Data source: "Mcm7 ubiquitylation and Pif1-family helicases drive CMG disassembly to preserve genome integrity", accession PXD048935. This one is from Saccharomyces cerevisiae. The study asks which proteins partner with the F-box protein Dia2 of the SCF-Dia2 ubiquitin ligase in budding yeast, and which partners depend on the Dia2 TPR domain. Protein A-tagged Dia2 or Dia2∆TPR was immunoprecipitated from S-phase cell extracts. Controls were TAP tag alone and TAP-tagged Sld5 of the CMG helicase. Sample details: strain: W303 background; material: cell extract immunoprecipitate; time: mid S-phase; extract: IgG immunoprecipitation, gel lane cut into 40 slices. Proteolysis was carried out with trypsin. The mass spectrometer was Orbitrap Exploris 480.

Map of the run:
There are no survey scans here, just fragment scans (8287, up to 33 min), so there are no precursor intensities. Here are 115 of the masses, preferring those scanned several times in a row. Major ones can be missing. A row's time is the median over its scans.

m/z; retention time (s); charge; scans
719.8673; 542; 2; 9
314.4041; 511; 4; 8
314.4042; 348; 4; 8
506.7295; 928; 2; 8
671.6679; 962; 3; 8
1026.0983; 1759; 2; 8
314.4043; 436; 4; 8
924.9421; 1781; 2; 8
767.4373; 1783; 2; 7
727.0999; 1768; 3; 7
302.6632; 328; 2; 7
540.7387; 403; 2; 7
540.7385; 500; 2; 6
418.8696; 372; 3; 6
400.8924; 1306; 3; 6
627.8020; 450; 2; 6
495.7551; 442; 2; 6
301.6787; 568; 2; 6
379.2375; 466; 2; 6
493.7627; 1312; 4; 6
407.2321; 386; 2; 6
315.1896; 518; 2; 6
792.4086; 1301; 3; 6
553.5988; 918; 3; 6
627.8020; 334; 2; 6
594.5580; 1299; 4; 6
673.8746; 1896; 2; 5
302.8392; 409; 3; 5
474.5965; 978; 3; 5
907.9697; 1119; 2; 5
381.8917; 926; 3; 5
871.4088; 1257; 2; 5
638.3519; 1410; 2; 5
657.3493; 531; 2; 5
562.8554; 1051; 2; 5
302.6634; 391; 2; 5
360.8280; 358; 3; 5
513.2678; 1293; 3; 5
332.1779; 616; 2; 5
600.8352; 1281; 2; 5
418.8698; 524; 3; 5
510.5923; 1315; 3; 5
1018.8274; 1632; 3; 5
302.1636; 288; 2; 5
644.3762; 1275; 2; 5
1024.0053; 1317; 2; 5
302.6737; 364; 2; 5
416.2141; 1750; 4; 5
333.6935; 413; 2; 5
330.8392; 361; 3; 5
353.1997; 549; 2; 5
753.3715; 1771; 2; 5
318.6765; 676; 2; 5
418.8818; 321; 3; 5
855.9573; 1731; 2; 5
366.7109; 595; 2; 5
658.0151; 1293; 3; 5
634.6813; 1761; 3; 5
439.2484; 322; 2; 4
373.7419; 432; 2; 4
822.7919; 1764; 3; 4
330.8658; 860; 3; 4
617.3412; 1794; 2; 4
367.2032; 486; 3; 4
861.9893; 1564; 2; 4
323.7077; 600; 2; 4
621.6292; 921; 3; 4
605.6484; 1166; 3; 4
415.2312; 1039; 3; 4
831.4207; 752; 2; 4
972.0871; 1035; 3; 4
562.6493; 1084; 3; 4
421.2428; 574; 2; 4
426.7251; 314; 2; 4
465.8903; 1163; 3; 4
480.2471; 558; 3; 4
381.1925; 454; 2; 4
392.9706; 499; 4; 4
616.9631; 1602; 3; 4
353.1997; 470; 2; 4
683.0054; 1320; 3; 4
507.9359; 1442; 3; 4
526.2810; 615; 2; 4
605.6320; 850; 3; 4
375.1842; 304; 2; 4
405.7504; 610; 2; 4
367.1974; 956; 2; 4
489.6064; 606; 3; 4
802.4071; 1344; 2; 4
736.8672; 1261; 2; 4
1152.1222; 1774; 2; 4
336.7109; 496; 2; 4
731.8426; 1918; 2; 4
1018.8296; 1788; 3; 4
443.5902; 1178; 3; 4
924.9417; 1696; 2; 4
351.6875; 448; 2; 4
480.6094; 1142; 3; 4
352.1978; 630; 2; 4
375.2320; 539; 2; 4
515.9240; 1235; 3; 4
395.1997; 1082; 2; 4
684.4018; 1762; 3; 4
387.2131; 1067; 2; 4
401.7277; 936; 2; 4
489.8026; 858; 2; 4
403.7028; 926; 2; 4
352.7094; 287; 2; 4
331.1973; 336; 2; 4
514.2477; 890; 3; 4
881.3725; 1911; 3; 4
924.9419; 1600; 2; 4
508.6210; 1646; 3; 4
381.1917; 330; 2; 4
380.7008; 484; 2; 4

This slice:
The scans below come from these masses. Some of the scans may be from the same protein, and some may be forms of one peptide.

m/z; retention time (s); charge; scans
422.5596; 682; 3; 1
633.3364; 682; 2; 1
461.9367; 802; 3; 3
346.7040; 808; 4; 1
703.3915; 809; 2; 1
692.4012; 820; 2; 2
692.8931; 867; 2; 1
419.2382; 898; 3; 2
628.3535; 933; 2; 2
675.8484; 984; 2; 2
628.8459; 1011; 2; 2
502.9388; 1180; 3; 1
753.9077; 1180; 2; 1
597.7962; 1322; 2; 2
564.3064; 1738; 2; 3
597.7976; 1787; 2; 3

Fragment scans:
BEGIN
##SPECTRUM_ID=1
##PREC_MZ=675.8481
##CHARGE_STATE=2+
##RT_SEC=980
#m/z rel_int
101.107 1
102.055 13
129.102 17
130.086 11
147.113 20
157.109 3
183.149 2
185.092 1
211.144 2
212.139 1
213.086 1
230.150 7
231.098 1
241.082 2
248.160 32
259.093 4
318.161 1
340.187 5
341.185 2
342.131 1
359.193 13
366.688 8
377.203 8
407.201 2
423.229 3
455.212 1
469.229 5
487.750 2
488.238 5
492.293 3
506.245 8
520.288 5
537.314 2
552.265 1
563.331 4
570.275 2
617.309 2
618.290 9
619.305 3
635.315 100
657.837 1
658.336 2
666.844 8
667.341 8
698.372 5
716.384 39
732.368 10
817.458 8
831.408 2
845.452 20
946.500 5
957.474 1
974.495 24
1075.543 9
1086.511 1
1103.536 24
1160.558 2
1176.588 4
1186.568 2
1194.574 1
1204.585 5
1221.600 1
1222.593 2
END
Interpreted peaks: b5 (635.315), y6 (716.384), y2 (248.160), b9 (1103.536), b8 (974.495), y1 (147.113), b7 (845.452), y1-H2O (129.102), y3-H2O (359.193), Imm-E (102.055), y1-NH3 (130.086), b6 (732.368), a9 (1075.543), b5-NH3 (618.290), precursor-NH3(2+) (667.341), precursor-H2O(2+) (666.844), y3 (377.203), b6(2+) (366.688), a7 (817.458), y4 (506.245), y2-H2O (230.150), b10 (1204.585), a8 (946.500), b4 (520.288), y6-H2O (698.372), int. PLEE (469.229), int. PLE (340.187), y4-H2O (488.238), y10-H2O (1176.588), int. EE (259.093), a4 (492.293), b7(2+) (423.229), y7 (831.408), b5-H2O (617.309), int. PL (211.144), b8(2+) (487.750), b10-H2O (1186.568), int. PL-CO (183.149), int. PLEET (570.275), int. EE-H2O (241.082), b3 (407.201), int. DP (213.086), b8-NH3 (957.474), int. DP-CO (185.092), Imm-K (101.107), b5(2+) (318.161), b9-NH3 (1086.511), int. ET (231.098), int. DPLE (455.212)
What it could be:
#1 RSYIDPLEETK: 0.99

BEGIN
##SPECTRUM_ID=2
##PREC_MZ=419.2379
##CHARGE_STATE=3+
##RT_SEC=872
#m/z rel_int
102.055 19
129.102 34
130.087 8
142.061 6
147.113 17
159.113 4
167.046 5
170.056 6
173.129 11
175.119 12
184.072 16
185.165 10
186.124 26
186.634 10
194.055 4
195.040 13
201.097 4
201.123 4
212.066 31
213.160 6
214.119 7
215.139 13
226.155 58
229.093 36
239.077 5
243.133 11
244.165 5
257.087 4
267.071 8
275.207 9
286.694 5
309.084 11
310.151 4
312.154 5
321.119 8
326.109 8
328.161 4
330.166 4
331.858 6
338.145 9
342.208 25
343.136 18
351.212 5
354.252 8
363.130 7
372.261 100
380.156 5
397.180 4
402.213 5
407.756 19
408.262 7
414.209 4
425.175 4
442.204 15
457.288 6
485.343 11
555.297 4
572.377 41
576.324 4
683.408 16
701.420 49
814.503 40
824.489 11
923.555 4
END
Interpreted peaks: y3 (372.261), int. PK (226.155), y6 (701.420), y5 (572.377), y7 (814.503), b2 (229.093), y1-H2O (129.102), b2-NH3 (212.066), int. NV-CO (186.124), y6-H2O(2+) (342.208), y7(2+) (407.756), Imm-E (102.055), b3 (343.136), y1 (147.113), y6-H2O (683.408), b4 (442.204), int. LE-CO (215.139), int. SL-CO (173.129), int. LE (243.133), y4 (485.343), y3(2+) (186.634), int. VL-CO (185.165), y2 (275.207), b3-NH3 (326.109), y1-NH3 (130.087), y3-H2O (354.252), int. NV (214.119), y8(2+) (457.288), int. VL (213.160), y5(2+) (286.694), y6(2+) (351.212), int. LES-H2O (312.154), b4-NH3 (425.175), int. NNV (328.161), a2 (201.097), int. SL (201.123), int. LES (330.166), a4 (414.209)
What it could be:
#1 NNNVLESLPKK: 0.99

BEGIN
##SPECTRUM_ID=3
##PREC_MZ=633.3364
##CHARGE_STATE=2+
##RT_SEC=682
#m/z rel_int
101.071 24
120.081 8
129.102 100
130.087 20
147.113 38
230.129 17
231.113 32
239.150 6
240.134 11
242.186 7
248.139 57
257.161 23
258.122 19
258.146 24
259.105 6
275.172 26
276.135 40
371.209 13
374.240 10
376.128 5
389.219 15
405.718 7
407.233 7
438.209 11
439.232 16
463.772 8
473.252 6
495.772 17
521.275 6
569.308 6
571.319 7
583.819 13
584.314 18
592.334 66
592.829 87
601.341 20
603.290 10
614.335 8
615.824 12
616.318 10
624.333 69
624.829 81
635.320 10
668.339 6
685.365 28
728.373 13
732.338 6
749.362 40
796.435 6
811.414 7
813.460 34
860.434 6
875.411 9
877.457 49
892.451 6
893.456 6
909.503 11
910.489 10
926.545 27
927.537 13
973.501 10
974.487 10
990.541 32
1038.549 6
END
Interpreted peaks: y1-H2O (129.102), precursor-NH3(2+) (624.829), precursor-H2O(2+) (624.333), a2 (248.139), y7 (877.457), b2 (276.135), y6 (749.362), y1 (147.113), y7-CH4SO (813.460), y8 (990.541), y6-CH4SO (685.365), y8-CH4SO (926.545), y2 (275.172), y2-NH3 (258.146), a1 (101.071), y2-H2O (257.161), y1-NH3 (130.087), precursor-CH4SO(2+) (601.341), b2-H2O (258.122), y8(2+) (495.772), y7(2+) (439.232), b3 (389.219), b6-NH3 (728.373), b3-H2O (371.209), b7-NH3(2+) (438.209), y3 (374.240), b8-H2O (973.501), y5 (635.320), b7-NH3 (875.411), Imm-F (120.081), b5-NH3 (614.335), y8-CH4SO(2+) (463.772), y5-CH4SO (571.319), int. IK (242.186), y7-CH4SO(2+) (407.233), y7-NH3 (860.434), y9(2+) (569.308), y6-NH3 (732.338), b2-NH3 (259.105), y4 (521.275), int. NNM(ox) (376.128)
What it could be:
#1 QFIKNNM(ox)VQK: 0.99

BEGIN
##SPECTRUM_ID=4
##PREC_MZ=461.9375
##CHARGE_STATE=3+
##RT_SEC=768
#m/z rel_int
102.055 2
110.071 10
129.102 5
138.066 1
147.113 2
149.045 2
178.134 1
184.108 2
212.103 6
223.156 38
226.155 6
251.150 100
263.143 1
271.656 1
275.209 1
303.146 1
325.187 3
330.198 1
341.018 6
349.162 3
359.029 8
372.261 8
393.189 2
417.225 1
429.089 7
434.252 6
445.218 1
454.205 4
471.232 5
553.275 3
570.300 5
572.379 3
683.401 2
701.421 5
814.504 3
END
Against scan 2, this peptide measures about 128.10 Da heavier. Recurring here: that scan's y1, y2, y3, y5, y6 and y7. Moved by the same mass: scan 2's b3 to 471.232 (b4 here), b4 to 570.300 (b5 here).
Interpreted peaks: y3 (372.261), b4 (471.232), b5 (570.300), y6 (701.421), y1-H2O (129.102), b4-NH3 (454.205), y5 (572.379), b5-NH3 (553.275), y7 (814.504), Imm-E (102.055), y1 (147.113), y2 (275.209)
What it could be:
#1 KNNNVLESLPKK: 0.99

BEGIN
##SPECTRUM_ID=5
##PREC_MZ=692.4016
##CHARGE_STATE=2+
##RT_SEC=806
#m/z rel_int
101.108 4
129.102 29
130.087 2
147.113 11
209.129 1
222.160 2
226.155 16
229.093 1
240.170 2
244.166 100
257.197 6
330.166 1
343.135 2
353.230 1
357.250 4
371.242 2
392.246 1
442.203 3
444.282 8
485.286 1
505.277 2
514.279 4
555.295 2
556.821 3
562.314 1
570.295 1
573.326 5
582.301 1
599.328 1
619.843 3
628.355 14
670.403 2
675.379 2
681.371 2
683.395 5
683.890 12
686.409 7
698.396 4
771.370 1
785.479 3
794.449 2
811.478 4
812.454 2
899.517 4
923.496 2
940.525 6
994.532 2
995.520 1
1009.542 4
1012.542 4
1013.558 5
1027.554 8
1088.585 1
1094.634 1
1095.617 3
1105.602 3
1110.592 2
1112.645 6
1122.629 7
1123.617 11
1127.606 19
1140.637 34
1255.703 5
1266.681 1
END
Interpreted peaks: y2 (244.166), b10 (1140.637), y1-H2O (129.102), y10 (1127.606), y2-H2O (226.155), y11(2+) (628.355), precursor-NH3(2+) (683.890), b10-NH3 (1123.617), y1 (147.113), y4 (444.282), b9 (1027.554), b10-H2O (1122.629), y6 (686.409), b2 (257.197), a10 (1112.645), b8 (940.525), y9 (1013.558), precursor-H2O(2+) (683.395), y11 (1255.703), y5 (573.326), b6 (698.396), b7 (811.478), y3 (357.250), b9(2+) (514.279), a1 (101.108), y8 (899.517), b9-H2O (1009.542), y7 (785.479), y11-NH3(2+) (619.843), int. NNNV (442.203), b6-NH3 (681.371), b2-NH3 (240.170), b9-H2O(2+) (505.277), b8-NH3 (923.496), b3 (371.242), y1-NH3 (130.087), a6 (670.403), int. NNN (343.135), b7-NH3 (794.449), int. NN (229.093), b10-NH3(2+) (562.314), b3-H2O (353.230), b4 (485.286), b5 (599.328), b5-NH3 (582.301), int. LES (330.166)
What it could be:
#1 KKNNNVLESLPK: 0.99

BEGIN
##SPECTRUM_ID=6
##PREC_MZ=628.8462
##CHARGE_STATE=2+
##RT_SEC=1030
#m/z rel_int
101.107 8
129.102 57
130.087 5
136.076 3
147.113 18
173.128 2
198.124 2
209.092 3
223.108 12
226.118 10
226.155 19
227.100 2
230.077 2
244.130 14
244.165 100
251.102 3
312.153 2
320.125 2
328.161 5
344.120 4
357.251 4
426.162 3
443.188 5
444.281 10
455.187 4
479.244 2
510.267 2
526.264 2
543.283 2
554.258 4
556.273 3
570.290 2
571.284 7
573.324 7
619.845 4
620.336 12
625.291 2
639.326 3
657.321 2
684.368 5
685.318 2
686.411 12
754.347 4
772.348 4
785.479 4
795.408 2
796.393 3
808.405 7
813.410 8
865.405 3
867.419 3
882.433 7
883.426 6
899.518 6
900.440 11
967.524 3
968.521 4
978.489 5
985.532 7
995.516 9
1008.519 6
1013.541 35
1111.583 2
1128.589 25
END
Against scan 5, the neutral mass is about 127.11 Da lighter. Shared peaks include that scan's y1, y2, y3, y4, y5, y6, y7 and y8. Shifted by that mass: scan 5's b3 to 244.130 (b2 here), b6 to 571.284 (b5 here), b7 to 684.368 (b6 here), b8 to 813.410 (b7 here), b9 to 900.440 (b8 here).
Interpreted peaks: y2 (244.165), y1-H2O (129.102), y10 (1128.589), y2-H2O (226.155), y1 (147.113), b2 (244.130), precursor-NH3(2+) (620.336), y6 (686.411), b8 (900.440), y4 (444.281), b2-H2O (226.118), b9-H2O (995.516), a1 (101.107), b7 (813.410), b5 (571.284), y5 (573.324), b8-H2O (882.433), y8 (899.518), b8-NH3 (883.426), b6 (684.368), y1-NH3 (130.087), int. N(deam)NNV (443.188), int. NNV (328.161), int. N(deam)NN (344.120), y7 (785.479), precursor-H2O(2+) (619.845), y3 (357.251), b4-NH3 (455.187), b5-NH3 (554.258), b7-NH3 (796.393), b2-NH3 (227.100), int. N(deam)N (230.077), b7-H2O (795.408)
What it could be:
#1 KN(deam)NNVLESLPK: 0.98

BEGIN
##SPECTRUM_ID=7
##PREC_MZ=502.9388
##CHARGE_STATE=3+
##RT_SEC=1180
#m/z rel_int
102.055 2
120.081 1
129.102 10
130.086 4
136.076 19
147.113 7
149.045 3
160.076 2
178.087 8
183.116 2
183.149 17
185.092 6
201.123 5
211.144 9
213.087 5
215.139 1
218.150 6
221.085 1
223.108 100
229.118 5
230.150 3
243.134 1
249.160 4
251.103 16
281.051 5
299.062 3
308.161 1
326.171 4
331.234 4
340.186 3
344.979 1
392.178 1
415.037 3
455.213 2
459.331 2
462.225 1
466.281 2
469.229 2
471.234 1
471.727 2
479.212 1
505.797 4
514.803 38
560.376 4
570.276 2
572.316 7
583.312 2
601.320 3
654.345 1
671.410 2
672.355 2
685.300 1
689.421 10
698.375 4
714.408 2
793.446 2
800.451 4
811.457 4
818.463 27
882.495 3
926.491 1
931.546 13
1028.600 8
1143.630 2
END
Interpreted peaks: a2 (223.108), y9(2+) (514.803), y7 (818.463), Imm-Y (136.076), int. PL-CO (183.149), b2 (251.103), y8 (931.546), y1-H2O (129.102), y6 (689.421), int. PL (211.144), y9 (1028.600), y10(2+) (572.316), y1 (147.113), y2 (218.150), int. DP-CO (185.092), y2-NH3 (201.123), int. DP (213.087), int. ID (229.118), y5 (560.376), y7-H2O (800.451), int. IDP (326.171), y1-NH3 (130.086), y9-H2O(2+) (505.797), y3 (331.234), int. PLEETK (698.375), int. TK (230.150), int. PLE (340.186), y8(2+) (466.281), y4 (459.331), int. DPLE (455.213), Imm-E (102.055), y10 (1143.630), int. PLEE (469.229), int. PLEET (570.276), y6-H2O (671.410), int. LE (243.134), int. LE-CO (215.139), b4 (479.212)
What it could be:
#1 SYIDPLEETKIAK: 0.99

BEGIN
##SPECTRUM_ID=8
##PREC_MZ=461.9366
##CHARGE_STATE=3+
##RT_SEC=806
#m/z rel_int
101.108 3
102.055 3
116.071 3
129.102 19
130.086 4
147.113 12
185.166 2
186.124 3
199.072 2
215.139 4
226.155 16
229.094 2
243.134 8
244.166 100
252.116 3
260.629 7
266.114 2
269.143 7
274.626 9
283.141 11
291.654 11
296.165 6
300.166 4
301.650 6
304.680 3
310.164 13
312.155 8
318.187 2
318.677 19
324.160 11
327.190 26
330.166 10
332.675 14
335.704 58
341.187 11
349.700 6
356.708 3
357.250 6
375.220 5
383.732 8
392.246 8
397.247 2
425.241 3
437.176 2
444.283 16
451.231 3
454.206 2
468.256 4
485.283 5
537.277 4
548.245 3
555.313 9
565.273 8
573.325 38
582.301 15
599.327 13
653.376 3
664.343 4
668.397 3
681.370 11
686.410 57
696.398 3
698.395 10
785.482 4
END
Same neutral mass as scan 5, in a different charge state and at about the same time. Shared peaks include that scan's b6, y1, y2, y3, y4, y5, y6 and y7.
Interpreted peaks: y2 (244.166), y6 (686.410), y5 (573.325), b2(2+) (129.102), y4 (444.283), y2-H2O (226.155), b5-NH3 (582.301), b5 (599.327), y1 (147.113), b5-NH3(2+) (291.654), b6-NH3(2+) (341.187), b6-NH3 (681.370), int. LES (330.166), b6 (698.395), y5-H2O (555.313), int. LES-H2O (312.155), int. LE (243.134), b6(2+) (349.700), y3 (357.250), b4 (485.283), y1-NH3 (130.086), y7 (785.482), b5(2+) (300.166), int. LE-CO (215.139), b4-NH3 (468.256), a1 (101.108), Imm-E (102.055), y6-H2O (668.397), b3(2+) (186.124), int. NN (229.094)
What it could be:
#1 KKNNNVLESLPK: 0.99

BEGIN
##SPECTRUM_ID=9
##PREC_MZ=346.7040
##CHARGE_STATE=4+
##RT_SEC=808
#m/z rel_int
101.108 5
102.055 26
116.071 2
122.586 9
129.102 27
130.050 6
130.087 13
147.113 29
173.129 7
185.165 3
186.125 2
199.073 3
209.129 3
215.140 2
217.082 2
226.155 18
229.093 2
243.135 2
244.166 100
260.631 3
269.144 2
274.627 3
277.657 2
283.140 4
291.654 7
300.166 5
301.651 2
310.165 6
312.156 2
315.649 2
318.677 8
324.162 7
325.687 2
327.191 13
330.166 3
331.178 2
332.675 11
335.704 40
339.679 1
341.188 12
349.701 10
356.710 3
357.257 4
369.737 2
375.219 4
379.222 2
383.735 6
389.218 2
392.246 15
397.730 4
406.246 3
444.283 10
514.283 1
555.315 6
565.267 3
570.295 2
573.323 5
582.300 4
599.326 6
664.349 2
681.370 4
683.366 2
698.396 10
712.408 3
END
Same neutral mass as scan 8, in a different charge state and at about the same time. The peaks in common include scan 8's b5, b5(2+), b6, b6(2+), y1, y2, y4 and y5.
Interpreted peaks: y2 (244.166), y1 (147.113), b2(2+) (129.102), Imm-E (102.055), y2-H2O (226.155), y1-NH3 (130.087), b6-NH3(2+) (341.188), b6 (698.396), y4 (444.283), b6(2+) (349.701), y2(2+) (122.586), b5-NH3(2+) (291.654), b5 (599.326), y5-H2O (555.315), y5 (573.323), b5(2+) (300.166), a1 (101.108), b7-NH3(2+) (397.730), b6-NH3 (681.370), b5-NH3 (582.300), b7(2+) (406.246), int. ES-H2O (199.073), int. LES (330.166), int. LE-CO (215.140), int. LE (243.135), int. NN (229.093), int. ES (217.082), int. LES-H2O (312.156), b3(2+) (186.125), b9(2+) (514.283)
What it could be:
#1 KKNNNVLESLPK: 0.99

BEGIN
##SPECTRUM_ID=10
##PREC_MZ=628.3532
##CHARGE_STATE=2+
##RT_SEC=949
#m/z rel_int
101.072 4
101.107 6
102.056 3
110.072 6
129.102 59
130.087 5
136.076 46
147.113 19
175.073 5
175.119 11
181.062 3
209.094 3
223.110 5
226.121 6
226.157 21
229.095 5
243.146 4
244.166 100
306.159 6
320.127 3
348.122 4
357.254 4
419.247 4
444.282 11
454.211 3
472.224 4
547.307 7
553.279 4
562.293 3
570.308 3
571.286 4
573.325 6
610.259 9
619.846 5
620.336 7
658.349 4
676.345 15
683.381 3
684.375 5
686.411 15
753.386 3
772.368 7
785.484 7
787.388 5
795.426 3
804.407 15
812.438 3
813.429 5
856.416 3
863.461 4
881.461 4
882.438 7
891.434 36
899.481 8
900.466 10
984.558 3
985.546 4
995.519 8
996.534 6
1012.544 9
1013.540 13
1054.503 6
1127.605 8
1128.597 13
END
Compared with scan 6, the neutral mass is about 0.99 Da lighter. Recurring here: that scan's y1, y2, y3, y4, y5, y6 and y7. Moved by the same mass: that scan's b2 to 243.146, b5 to 570.308, b6 to 683.381, b7 to 812.438, y10 to 1127.605.
Interpreted peaks: y2 (244.166), y1-H2O (129.102), y2-H2O (226.157), y1 (147.113), y6 (686.411), y4 (444.282), b9 (1012.544), b9-NH3 (995.519), y10 (1127.605), y7 (785.484), b8-NH3 (882.438), a1 (101.107), y5 (573.325), b2-NH3 (226.121), y9-NH3 (996.534), y1-NH3 (130.087), precursor-NH3(2+) (619.846), b5-NH3 (553.279), y3 (357.254), b8-H2O (881.461), b2 (243.146), b6 (683.381), Imm-E (102.056), b5 (570.308), b4-NH3 (454.211), b7 (812.438)
What it could be:
#1 KNNNVLESLPK: 0.99

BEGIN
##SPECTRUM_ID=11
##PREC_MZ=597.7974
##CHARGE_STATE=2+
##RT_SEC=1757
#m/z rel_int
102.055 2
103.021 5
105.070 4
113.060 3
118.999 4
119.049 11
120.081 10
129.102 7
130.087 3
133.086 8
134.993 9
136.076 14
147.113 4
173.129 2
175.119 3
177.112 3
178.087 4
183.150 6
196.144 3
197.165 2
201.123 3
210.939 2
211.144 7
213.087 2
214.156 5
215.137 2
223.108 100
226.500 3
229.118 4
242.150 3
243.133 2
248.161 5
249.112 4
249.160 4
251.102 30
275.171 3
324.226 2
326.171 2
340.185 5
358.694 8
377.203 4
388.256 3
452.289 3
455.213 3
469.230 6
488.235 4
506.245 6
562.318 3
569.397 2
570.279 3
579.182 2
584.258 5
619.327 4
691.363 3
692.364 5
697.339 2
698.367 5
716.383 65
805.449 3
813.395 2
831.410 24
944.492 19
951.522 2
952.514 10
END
Compared with scan 1, the neutral mass is about 156.10 Da lighter. Shared peaks include scan 1's y1, y2, y3, y4, y6 and y7. Moved by the same mass: that scan's b3 to 251.102 (b2 here).
Interpreted peaks: a2 (223.108), y6 (716.383), b2 (251.102), y7 (831.410), y8 (944.492), Imm-Y (136.076), y6(2+) (358.694), int. PL (211.144), y1-H2O (129.102), y4 (506.245), int. PLEE (469.230), int. PL-CO (183.150), y6-H2O (698.367), int. PLE (340.185), y2 (248.161), y5 (619.327), y1 (147.113), y3 (377.203), int. ID (229.118), y4-H2O (488.235), int. PLEET (570.279), int. DPLE (455.213), y1-NH3 (130.087), int. ID-CO (201.123), Imm-E (102.055), int. IDP (326.171), y7-H2O (813.395), int. LE-CO (215.137), int. DP (213.087), int. LE (243.133)
What it could be:
#1 SYIDPLEETK: 0.99

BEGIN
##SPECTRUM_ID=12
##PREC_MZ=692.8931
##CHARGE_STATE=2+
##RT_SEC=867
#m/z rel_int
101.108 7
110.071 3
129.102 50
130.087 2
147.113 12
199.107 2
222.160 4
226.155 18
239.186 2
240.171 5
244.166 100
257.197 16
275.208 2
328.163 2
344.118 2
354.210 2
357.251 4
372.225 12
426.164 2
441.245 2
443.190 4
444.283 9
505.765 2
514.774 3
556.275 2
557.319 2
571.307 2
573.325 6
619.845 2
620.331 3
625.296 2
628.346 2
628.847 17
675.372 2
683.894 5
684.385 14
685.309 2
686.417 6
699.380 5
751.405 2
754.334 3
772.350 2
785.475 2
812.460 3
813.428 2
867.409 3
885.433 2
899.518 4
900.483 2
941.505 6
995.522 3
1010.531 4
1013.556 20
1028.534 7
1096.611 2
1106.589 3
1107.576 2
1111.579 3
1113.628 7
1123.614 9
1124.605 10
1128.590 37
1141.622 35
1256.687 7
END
Compared with scan 5, the neutral mass is about 0.98 Da heavier. Recurring here: that scan's y1, y2, y3, y4, y5, y7, y8 and y9. Moved by the same mass: that scan's b3 to 372.225, b6 to 699.380, b7 to 812.460, b8 to 941.505, b9 to 1028.534.
Interpreted peaks: y2 (244.166), y1-H2O (129.102), y10 (1128.590), b10 (1141.622), y9 (1013.556), y2-H2O (226.155), y11(2+) (628.847), b2 (257.197), precursor-NH3(2+) (684.385), b3 (372.225), y1 (147.113), b10-NH3 (1124.605), b10-H2O (1123.614), y4 (444.283), b9 (1028.534), a10 (1113.628), y11 (1256.687), a1 (101.108), y5 (573.325), b8 (941.505), precursor-H2O(2+) (683.894), b2-NH3 (240.171), b6 (699.380), y3 (357.251), int. N(deam)NNV (443.190), y8 (899.518), b9-H2O (1010.531), y11-NH3(2+) (620.331), b7 (812.460), b9(2+) (514.774), b9-H2O(2+) (505.765), y1-NH3 (130.087), int. N(deam)NN (344.118), b3-H2O (354.210), y7 (785.475), int. NNV (328.163), b11(2+) (619.845), b2-H2O (239.186), int. NNVL (441.245)
What it could be:
#1 KKN(deam)NNVLESLPK: 0.99

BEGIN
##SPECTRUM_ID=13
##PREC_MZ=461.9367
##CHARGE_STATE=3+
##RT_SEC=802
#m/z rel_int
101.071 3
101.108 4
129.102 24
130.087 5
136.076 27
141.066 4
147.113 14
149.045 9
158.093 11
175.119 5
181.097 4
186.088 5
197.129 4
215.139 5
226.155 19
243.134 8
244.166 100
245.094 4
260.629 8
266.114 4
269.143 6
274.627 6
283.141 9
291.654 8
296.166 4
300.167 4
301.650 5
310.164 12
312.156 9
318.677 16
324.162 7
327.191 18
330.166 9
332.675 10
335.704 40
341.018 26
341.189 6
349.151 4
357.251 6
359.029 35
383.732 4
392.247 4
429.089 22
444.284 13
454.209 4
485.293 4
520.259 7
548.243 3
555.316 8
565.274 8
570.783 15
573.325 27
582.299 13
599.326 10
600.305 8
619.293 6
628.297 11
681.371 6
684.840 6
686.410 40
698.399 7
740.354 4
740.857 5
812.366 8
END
The same precursor as scan 8 and at about the same time. The peaks in common include that scan's b5(2+), b6, y1, y2, y3, y4, y5 and y6.
Interpreted peaks: y2 (244.166), y6 (686.410), y5 (573.325), b2(2+) (129.102), y2-H2O (226.155), y1 (147.113), y4 (444.284), b5-NH3 (582.299), b5 (599.326), int. LES (330.166), int. LES-H2O (312.156), y5-H2O (555.316), b5-NH3(2+) (291.654), b6 (698.399), b6-NH3(2+) (341.189), b6-NH3 (681.371), y3 (357.251), y1-NH3 (130.087), b5(2+) (300.167), a1 (101.108)
What it could be:
#1 KKNNNVLESLPK: 0.99

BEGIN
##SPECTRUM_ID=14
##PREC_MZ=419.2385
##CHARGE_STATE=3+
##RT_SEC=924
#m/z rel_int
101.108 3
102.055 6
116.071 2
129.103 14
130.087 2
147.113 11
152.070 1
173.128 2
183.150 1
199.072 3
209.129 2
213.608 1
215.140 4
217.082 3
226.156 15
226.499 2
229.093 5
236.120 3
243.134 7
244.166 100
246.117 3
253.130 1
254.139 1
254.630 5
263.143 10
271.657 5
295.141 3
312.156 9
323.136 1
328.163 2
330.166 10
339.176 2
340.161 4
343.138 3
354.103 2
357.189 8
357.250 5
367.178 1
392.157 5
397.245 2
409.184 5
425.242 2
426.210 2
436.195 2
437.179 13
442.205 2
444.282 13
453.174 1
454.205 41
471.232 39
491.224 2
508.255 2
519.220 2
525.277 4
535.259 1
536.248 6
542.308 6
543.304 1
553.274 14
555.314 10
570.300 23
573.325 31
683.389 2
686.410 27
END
Same neutral mass as scan 10, at another charge and at about the same time. Recurring here: scan 10's b5, b6, y1, y2, y3, y4, y5 and y6.
Interpreted peaks: y2 (244.166), b4-NH3 (454.205), b4 (471.232), y5 (573.325), y6 (686.410), b5 (570.300), y2-H2O (226.156), y1-H2O (129.103), b5-NH3 (553.274), y4 (444.282), y1 (147.113), int. LES (330.166), y5-H2O (555.314), int. LES-H2O (312.156), b3 (357.189), int. LE (243.134), Imm-E (102.055), a5 (542.308), y3 (357.250), int. NN (229.093), b3-NH3 (340.161), int. LE-CO (215.140), a1 (101.108), b4(2+) (236.120), int. ES (217.082), int. ES-H2O (199.072), int. NNN (343.138), y1-NH3 (130.087), int. NNNV (442.205), b6 (683.389), b3-H2O (339.176), int. NNV (328.163)
What it could be:
#1 KNNNVLESLPK: 0.99

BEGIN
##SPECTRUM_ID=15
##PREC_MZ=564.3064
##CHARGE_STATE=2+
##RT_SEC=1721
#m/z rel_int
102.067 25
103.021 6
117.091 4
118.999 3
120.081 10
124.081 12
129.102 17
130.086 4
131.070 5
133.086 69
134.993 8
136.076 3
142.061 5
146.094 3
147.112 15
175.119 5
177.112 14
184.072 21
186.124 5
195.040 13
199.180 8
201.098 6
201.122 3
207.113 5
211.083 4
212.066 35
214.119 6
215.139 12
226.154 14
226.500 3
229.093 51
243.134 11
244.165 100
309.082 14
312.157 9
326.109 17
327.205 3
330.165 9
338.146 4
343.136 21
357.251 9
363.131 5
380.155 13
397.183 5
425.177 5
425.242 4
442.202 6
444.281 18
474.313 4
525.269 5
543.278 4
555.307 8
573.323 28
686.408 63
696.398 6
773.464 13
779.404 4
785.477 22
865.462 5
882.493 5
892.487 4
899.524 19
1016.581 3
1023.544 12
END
Compared with scan 10, the neutral mass is about 128.09 Da lighter. Recurring here: that scan's y1, y2, y3, y4, y5, y6 and y7.
Interpreted peaks: y2 (244.165), y6 (686.408), b2 (229.093), b2-NH3 (212.066), y5 (573.323), y7 (785.477), b3 (343.136), y8 (899.524), y4 (444.281), y1-H2O (129.102), b3-NH3 (326.109), y1 (147.112), y2-H2O (226.154), int. LE-CO (215.139), int. LE (243.134), int. LES (330.165), y3 (357.251), int. LES-H2O (312.157), b4 (442.202), a2 (201.098), int. NV (214.119), b4-NH3 (425.177), y8-NH3 (882.493), int. NV-CO (186.124), b2-H2O (211.083), y1-NH3 (130.086), int. NVL (327.205), int. SL (201.122)
What it could be:
#1 NNNVLESLPK: 0.99

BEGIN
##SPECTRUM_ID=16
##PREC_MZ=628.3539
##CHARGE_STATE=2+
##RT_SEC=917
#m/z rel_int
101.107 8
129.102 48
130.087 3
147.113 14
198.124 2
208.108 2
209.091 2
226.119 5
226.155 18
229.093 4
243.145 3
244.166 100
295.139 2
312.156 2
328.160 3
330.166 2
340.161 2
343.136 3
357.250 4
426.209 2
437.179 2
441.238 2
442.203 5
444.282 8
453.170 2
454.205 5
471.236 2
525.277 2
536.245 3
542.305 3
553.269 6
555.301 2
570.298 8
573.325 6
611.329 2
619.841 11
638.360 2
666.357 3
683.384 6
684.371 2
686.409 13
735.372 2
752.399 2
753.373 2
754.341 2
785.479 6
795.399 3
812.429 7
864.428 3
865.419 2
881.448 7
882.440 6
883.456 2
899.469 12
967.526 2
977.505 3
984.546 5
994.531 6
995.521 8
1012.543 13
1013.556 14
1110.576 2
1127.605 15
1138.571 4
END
The same neutral mass as scan 14, in a different charge state and at about the same time. The peaks in common include scan 14's b5, b6, y1, y2, y3, y4, y5 and y6.
Interpreted peaks: y2 (244.166), y1-H2O (129.102), y2-H2O (226.155), y10 (1127.605), y9 (1013.556), y1 (147.113), b9 (1012.543), y6 (686.409), precursor-NH3(2+) (619.841), y4 (444.282), b9-NH3 (995.521), b5 (570.298), a1 (101.107), b7 (812.429), b8-H2O (881.448), b8-NH3 (882.440), y5 (573.325), b9-H2O (994.531), b6 (683.384), b5-NH3 (553.269), y7 (785.479), a9 (984.546), int. NNNV (442.203), b4-NH3 (454.205), b2-NH3 (226.119), int. NN (229.093), y3 (357.250), b2 (243.145), b6-NH3 (666.357), b7-NH3 (795.399), int. NNV (328.160), a5 (542.305), y1-NH3 (130.087), int. NNN (343.136), y10-NH3 (1110.576), b10(2+) (555.301), b4 (471.236), b3-NH3 (340.161), int. LES-H2O (312.156), int. LES (330.166)
What it could be:
#1 KNNNVLESLPK: 0.99

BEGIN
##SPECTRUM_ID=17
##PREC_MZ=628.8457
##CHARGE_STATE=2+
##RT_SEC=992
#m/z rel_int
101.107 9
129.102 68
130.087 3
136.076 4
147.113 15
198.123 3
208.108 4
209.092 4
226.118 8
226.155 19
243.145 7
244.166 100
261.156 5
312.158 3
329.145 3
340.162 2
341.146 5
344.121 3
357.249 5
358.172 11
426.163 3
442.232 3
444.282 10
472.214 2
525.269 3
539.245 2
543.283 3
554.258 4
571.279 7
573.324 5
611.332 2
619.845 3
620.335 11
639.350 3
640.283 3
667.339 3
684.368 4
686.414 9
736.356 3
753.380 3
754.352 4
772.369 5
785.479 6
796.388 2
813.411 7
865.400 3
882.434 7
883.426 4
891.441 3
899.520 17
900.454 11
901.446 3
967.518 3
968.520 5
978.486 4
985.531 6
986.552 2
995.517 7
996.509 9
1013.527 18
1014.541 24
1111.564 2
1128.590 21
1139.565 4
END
Same precursor as scan 6. A modification may sit on another residue here, which would move the fragments between the two sites. The peaks in common include that scan's y2, y3, y4, y5, y6, y7, y8 and y10.
Interpreted peaks: y2 (244.166), y1-H2O (129.102), y9 (1014.541), y10 (1128.590), y2-H2O (226.155), b9 (1013.527), y8 (899.520), y1 (147.113), precursor-NH3(2+) (620.335), b3 (358.172), y4 (444.282), a1 (101.107), y6 (686.414), b9-NH3 (996.509), b2-NH3 (226.118), b9-H2O (995.517), b5 (571.279), b2 (243.145), b8-H2O (882.434), b7 (813.411), a9 (985.531), y7 (785.479), b3-NH3 (341.146), y5 (573.324), y3 (357.249), b6 (684.368), b5-NH3 (554.258), int. N(deam)NVL (442.232), int. N(deam)NV (329.145), y1-NH3 (130.087), precursor-H2O(2+) (619.845), b6-NH3 (667.339), int. NN(deam)N (344.121), b7-NH3 (796.388), b4 (472.214), b3-H2O (340.162), y10-NH3 (1111.564)
What it could be:
#1 KNN(deam)NVLESLPK: 0.99

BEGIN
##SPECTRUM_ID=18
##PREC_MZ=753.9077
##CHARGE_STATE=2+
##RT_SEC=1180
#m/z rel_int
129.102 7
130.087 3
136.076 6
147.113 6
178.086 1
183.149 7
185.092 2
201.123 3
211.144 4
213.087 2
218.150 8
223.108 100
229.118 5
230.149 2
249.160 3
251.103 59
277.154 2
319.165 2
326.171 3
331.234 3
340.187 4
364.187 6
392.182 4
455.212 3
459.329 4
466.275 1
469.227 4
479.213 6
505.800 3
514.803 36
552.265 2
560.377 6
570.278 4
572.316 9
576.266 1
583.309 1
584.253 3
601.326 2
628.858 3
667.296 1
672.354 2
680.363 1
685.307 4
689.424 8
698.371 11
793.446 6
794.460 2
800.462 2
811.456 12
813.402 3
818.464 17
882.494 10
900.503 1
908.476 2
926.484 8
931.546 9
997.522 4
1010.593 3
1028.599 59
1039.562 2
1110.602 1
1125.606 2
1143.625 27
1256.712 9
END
Same neutral mass as scan 7, in a different charge state and at about the same time. The peaks in common include that scan's y6, y7, y8, y8(2+), y9, y9(2+), y10 and y10(2+).
Interpreted peaks: a2 (223.108), y9 (1028.599), b2 (251.103), y9(2+) (514.803), y10 (1143.625), y7 (818.464), int. PLEETK (698.371), y11 (1256.712), y8 (931.546), y10(2+) (572.316), y6 (689.424), y2 (218.150), y1-H2O (129.102), int. PL-CO (183.149), Imm-Y (136.076), y1 (147.113), y5 (560.377), b3 (364.187), b4 (479.213), int. ID (229.118), int. PL (211.144), int. YID (392.182), int. PLEE (469.227), y4 (459.329), int. PLEET (570.278), int. PLE (340.187), y11(2+) (628.858), int. DPLE (455.212), int. IDP (326.171), y1-NH3 (130.087), y3 (331.234), int. YI-CO (249.160), y2-NH3 (201.123), y9-H2O(2+) (505.800), y9-H2O (1010.593), y10-H2O (1125.606), int. DP (213.087), int. DP-CO (185.092), int. TK (230.149), int. YI (277.154), b5 (576.266), y8(2+) (466.275)
What it could be:
#1 SYIDPLEETKIAK: 0.99

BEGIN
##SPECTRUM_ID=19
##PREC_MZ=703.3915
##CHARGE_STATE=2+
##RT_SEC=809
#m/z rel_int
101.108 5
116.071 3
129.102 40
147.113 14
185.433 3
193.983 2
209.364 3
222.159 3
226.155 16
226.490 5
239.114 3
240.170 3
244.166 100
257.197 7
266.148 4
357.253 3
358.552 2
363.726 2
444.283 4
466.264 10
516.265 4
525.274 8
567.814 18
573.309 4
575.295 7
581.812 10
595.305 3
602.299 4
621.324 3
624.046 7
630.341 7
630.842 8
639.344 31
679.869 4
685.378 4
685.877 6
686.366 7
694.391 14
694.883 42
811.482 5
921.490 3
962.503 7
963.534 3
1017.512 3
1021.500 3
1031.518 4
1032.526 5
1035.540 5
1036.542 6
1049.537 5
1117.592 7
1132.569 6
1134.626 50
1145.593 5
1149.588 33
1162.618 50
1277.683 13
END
Compared with scan 5, the neutral mass is about 21.98 Da heavier. The peaks in common include scan 5's b2, b7, y1, y2, y3 and y4. Moved by the same mass, divided by the ion's charge: scan 5's b8 to 962.503, b9 to 1049.537, b9(2+) to 525.274, b10 to 1162.618, y5 to 595.305.
Interpreted peaks: y2 (244.166), b10 (1162.618), a10 (1134.626), precursor-NH3(2+) (694.883), y1-H2O (129.102), y10 (1149.588), y11(2+) (639.344), y2-H2O (226.155), precursor-H2O(2+) (694.391), y1 (147.113), y11 (1277.683), b10(2+) (581.812), b9(2+) (525.274), b11(2+) 13C (630.842), b8 (962.503), b11(2+) (630.341), y10(2+) (575.295), b2 (257.197), y10-NH3 (1132.569), y9 13C (1036.542), b9 (1049.537), a1 (101.108), b7 (811.482), b10-NH3 (1145.593), y9 (1035.540), b9-H2O 13C (1032.526), b9-H2O(2+) (516.265), b9-H2O (1031.518), y4 (444.283), y3 (357.253), b2-NH3 (240.170), y5 (595.305)
What it could be:
#1 KKNNNVLESLPK plus a sodium ion in place of a proton (+21.982 Da), site not determined: 0.90

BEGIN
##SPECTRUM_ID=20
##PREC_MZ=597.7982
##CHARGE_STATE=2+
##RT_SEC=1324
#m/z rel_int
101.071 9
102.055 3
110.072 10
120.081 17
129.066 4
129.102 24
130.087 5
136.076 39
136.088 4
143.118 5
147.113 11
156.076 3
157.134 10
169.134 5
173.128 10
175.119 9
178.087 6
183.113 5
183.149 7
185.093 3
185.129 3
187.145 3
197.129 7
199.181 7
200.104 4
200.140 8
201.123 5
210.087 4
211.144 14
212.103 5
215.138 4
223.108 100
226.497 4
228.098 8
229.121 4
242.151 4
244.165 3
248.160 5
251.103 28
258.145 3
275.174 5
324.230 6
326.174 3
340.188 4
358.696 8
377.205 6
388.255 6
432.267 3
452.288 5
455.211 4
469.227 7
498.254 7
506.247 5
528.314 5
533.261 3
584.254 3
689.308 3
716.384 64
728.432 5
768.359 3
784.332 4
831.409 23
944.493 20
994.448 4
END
The same precursor as scan 11, but 7 min earlier. Recurring here: that scan's y1, y2, y3, y4, y6, y6(2+), y7 and y8.
Interpreted peaks: a2 (223.108), y6 (716.384), Imm-Y (136.076), b2 (251.103), y1-H2O (129.102), y7 (831.409), y8 (944.493), int. PL (211.144), y1 (147.113), y6(2+) (358.696), int. PL-CO (183.149), int. PLEE (469.227), y3 (377.205), y2 (248.160), y4 (506.247), y1-NH3 (130.087), int. PLE (340.188), int. DPLE (455.211), Imm-E (102.055), int. IDP (326.174)
What it could be:
#1 SYIDPLEETK: 0.99

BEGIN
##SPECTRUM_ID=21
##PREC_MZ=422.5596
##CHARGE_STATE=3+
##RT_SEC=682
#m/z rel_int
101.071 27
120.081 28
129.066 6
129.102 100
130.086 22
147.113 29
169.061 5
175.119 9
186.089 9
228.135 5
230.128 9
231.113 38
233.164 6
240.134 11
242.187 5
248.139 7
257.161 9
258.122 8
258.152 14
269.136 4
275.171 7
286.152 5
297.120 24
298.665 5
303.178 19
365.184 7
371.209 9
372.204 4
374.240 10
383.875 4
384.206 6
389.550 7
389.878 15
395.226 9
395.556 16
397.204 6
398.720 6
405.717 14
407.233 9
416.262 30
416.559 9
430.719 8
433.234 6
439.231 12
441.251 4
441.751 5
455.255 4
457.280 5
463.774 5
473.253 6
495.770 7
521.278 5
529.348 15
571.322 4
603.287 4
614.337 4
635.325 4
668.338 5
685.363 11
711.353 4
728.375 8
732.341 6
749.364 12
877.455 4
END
Same neutral mass as scan 3, at another charge and at about the same time. The peaks in common include scan 3's y2, y3, y4, y5, y6, y7, y7(2+) and y8(2+).
Interpreted peaks: y1-H2O (129.102), y1 (147.113), Imm-F (120.081), a1 (101.071), y1-NH3 (130.086), y7(2+) (439.231), y6 (749.364), y6-CH4SO (685.363), y3 (374.240), y2-H2O (257.161), b3-H2O (371.209), precursor-H2O(3+) (416.559), y7-CH4SO(2+) (407.233), b6-NH3 (728.375), y7-NH3(2+) (430.719), b2-H2O (258.122), a2 (248.139), y2 (275.171), y8(2+) (495.770), y6-NH3 (732.341), y4-CH4SO (457.280), y8-CH4SO(2+) (463.774), y4 (521.278), y5 (635.325), y7 (877.455), y5-CH4SO (571.322), b5-NH3 (614.337)
What it could be:
#1 QFIKNNM(ox)VQK: 0.99

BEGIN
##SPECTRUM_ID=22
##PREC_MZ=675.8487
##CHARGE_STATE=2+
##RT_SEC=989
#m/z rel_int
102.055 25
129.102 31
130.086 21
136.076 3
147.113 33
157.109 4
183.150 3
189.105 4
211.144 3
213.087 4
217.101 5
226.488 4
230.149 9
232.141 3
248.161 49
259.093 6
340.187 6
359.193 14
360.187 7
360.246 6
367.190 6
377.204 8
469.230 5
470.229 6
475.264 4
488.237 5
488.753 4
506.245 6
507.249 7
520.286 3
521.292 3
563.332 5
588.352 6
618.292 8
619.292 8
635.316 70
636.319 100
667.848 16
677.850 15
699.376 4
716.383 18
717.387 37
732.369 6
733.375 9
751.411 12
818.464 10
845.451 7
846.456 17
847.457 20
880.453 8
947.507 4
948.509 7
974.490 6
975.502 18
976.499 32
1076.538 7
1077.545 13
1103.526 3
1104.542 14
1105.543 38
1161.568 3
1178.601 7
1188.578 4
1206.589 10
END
The same precursor as scan 1 and at about the same time. The peaks in common include scan 1's b6, b7, b8, y1, y2, y3, y4 and y6.
Interpreted peaks: b5 (635.316), y2 (248.161), y1 (147.113), y1-H2O (129.102), Imm-E (102.055), y1-NH3 (130.086), y6 (716.383), y3-H2O (359.193), y2-H2O (230.149), b5-NH3 (618.292), y3 (377.204), b7 (845.451), b8 (974.490), y4 (506.245), b6 (732.369), int. PLE (340.187), int. PLEE (469.230), y4-H2O (488.237), b4 (520.286), Imm-Y (136.076)
What it could be:
#1 RSYIDPLEETK: 0.99

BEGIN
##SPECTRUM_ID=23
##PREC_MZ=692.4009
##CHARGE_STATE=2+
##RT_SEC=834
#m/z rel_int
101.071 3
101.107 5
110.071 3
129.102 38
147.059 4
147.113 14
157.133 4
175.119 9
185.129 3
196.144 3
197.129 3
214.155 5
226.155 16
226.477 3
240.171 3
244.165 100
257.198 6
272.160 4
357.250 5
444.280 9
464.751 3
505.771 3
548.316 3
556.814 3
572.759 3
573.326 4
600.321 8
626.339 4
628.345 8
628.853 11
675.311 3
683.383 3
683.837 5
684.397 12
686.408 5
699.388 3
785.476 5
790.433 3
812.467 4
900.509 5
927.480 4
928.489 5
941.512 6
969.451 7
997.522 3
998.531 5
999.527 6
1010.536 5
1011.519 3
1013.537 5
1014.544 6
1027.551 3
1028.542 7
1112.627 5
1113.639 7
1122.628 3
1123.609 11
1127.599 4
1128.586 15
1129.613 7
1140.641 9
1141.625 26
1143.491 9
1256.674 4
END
The same neutral mass as scan 9, at another charge and at about the same time. Recurring here: scan 9's y1, y2, y4 and y5.
Interpreted peaks: y2 (244.165), y1-H2O (129.102), y2-H2O (226.155), y1 (147.113), b10-NH3 (1123.609), y4 (444.280), b10 (1140.641), y11(2+) (628.345), b2 (257.198), y3 (357.250), b9-NH3 (1010.536), y6 (686.408), a1 (101.107), y7 (785.476), y10 (1127.599), y5 (573.326), b9 (1027.551), b9-NH3(2+) (505.771), b2-NH3 (240.171), b10-H2O (1122.628)
What it could be:
#1 KKNNNVLESLPK: 0.99

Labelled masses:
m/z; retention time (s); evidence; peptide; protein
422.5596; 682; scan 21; QFIKNNM(ox)VQK; DIA2
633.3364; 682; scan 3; QFIKNNM(ox)VQK; DIA2
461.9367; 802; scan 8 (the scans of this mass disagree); KKNNNVLESLPK; DIA2
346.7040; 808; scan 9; KKNNNVLESLPK; DIA2
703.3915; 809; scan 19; KKNNNVLESLPK plus a sodium ion in place of a proton (+21.982 Da), site not determined; DIA2
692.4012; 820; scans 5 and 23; KKNNNVLESLPK; DIA2
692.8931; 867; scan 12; KKN(deam)NNVLESLPK; DIA2
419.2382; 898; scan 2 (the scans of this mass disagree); NNNVLESLPKK; DIA2
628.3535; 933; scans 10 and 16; KNNNVLESLPK; DIA2
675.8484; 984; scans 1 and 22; RSYIDPLEETK; DIA2
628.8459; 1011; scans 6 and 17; KNN(deam)NVLESLPK; DIA2
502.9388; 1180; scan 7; SYIDPLEETKIAK; DIA2
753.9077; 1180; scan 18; SYIDPLEETKIAK; DIA2
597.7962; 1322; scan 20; SYIDPLEETK; DIA2
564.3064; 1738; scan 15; NNNVLESLPK; DIA2
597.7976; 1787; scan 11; SYIDPLEETK; DIA2

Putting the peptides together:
- Scans 1, 2, 3, 4, 5, 6, 7, 8, 9, 10, 11, 12, 13, 14, 15, 16, 17, 18, 19, 20, 21, 22 and 23: 9 peptides of Protein DIA2 (DIA2, Q08496). These scans cover residues 154-163, 168-181 and 183-195 of its 732 residues.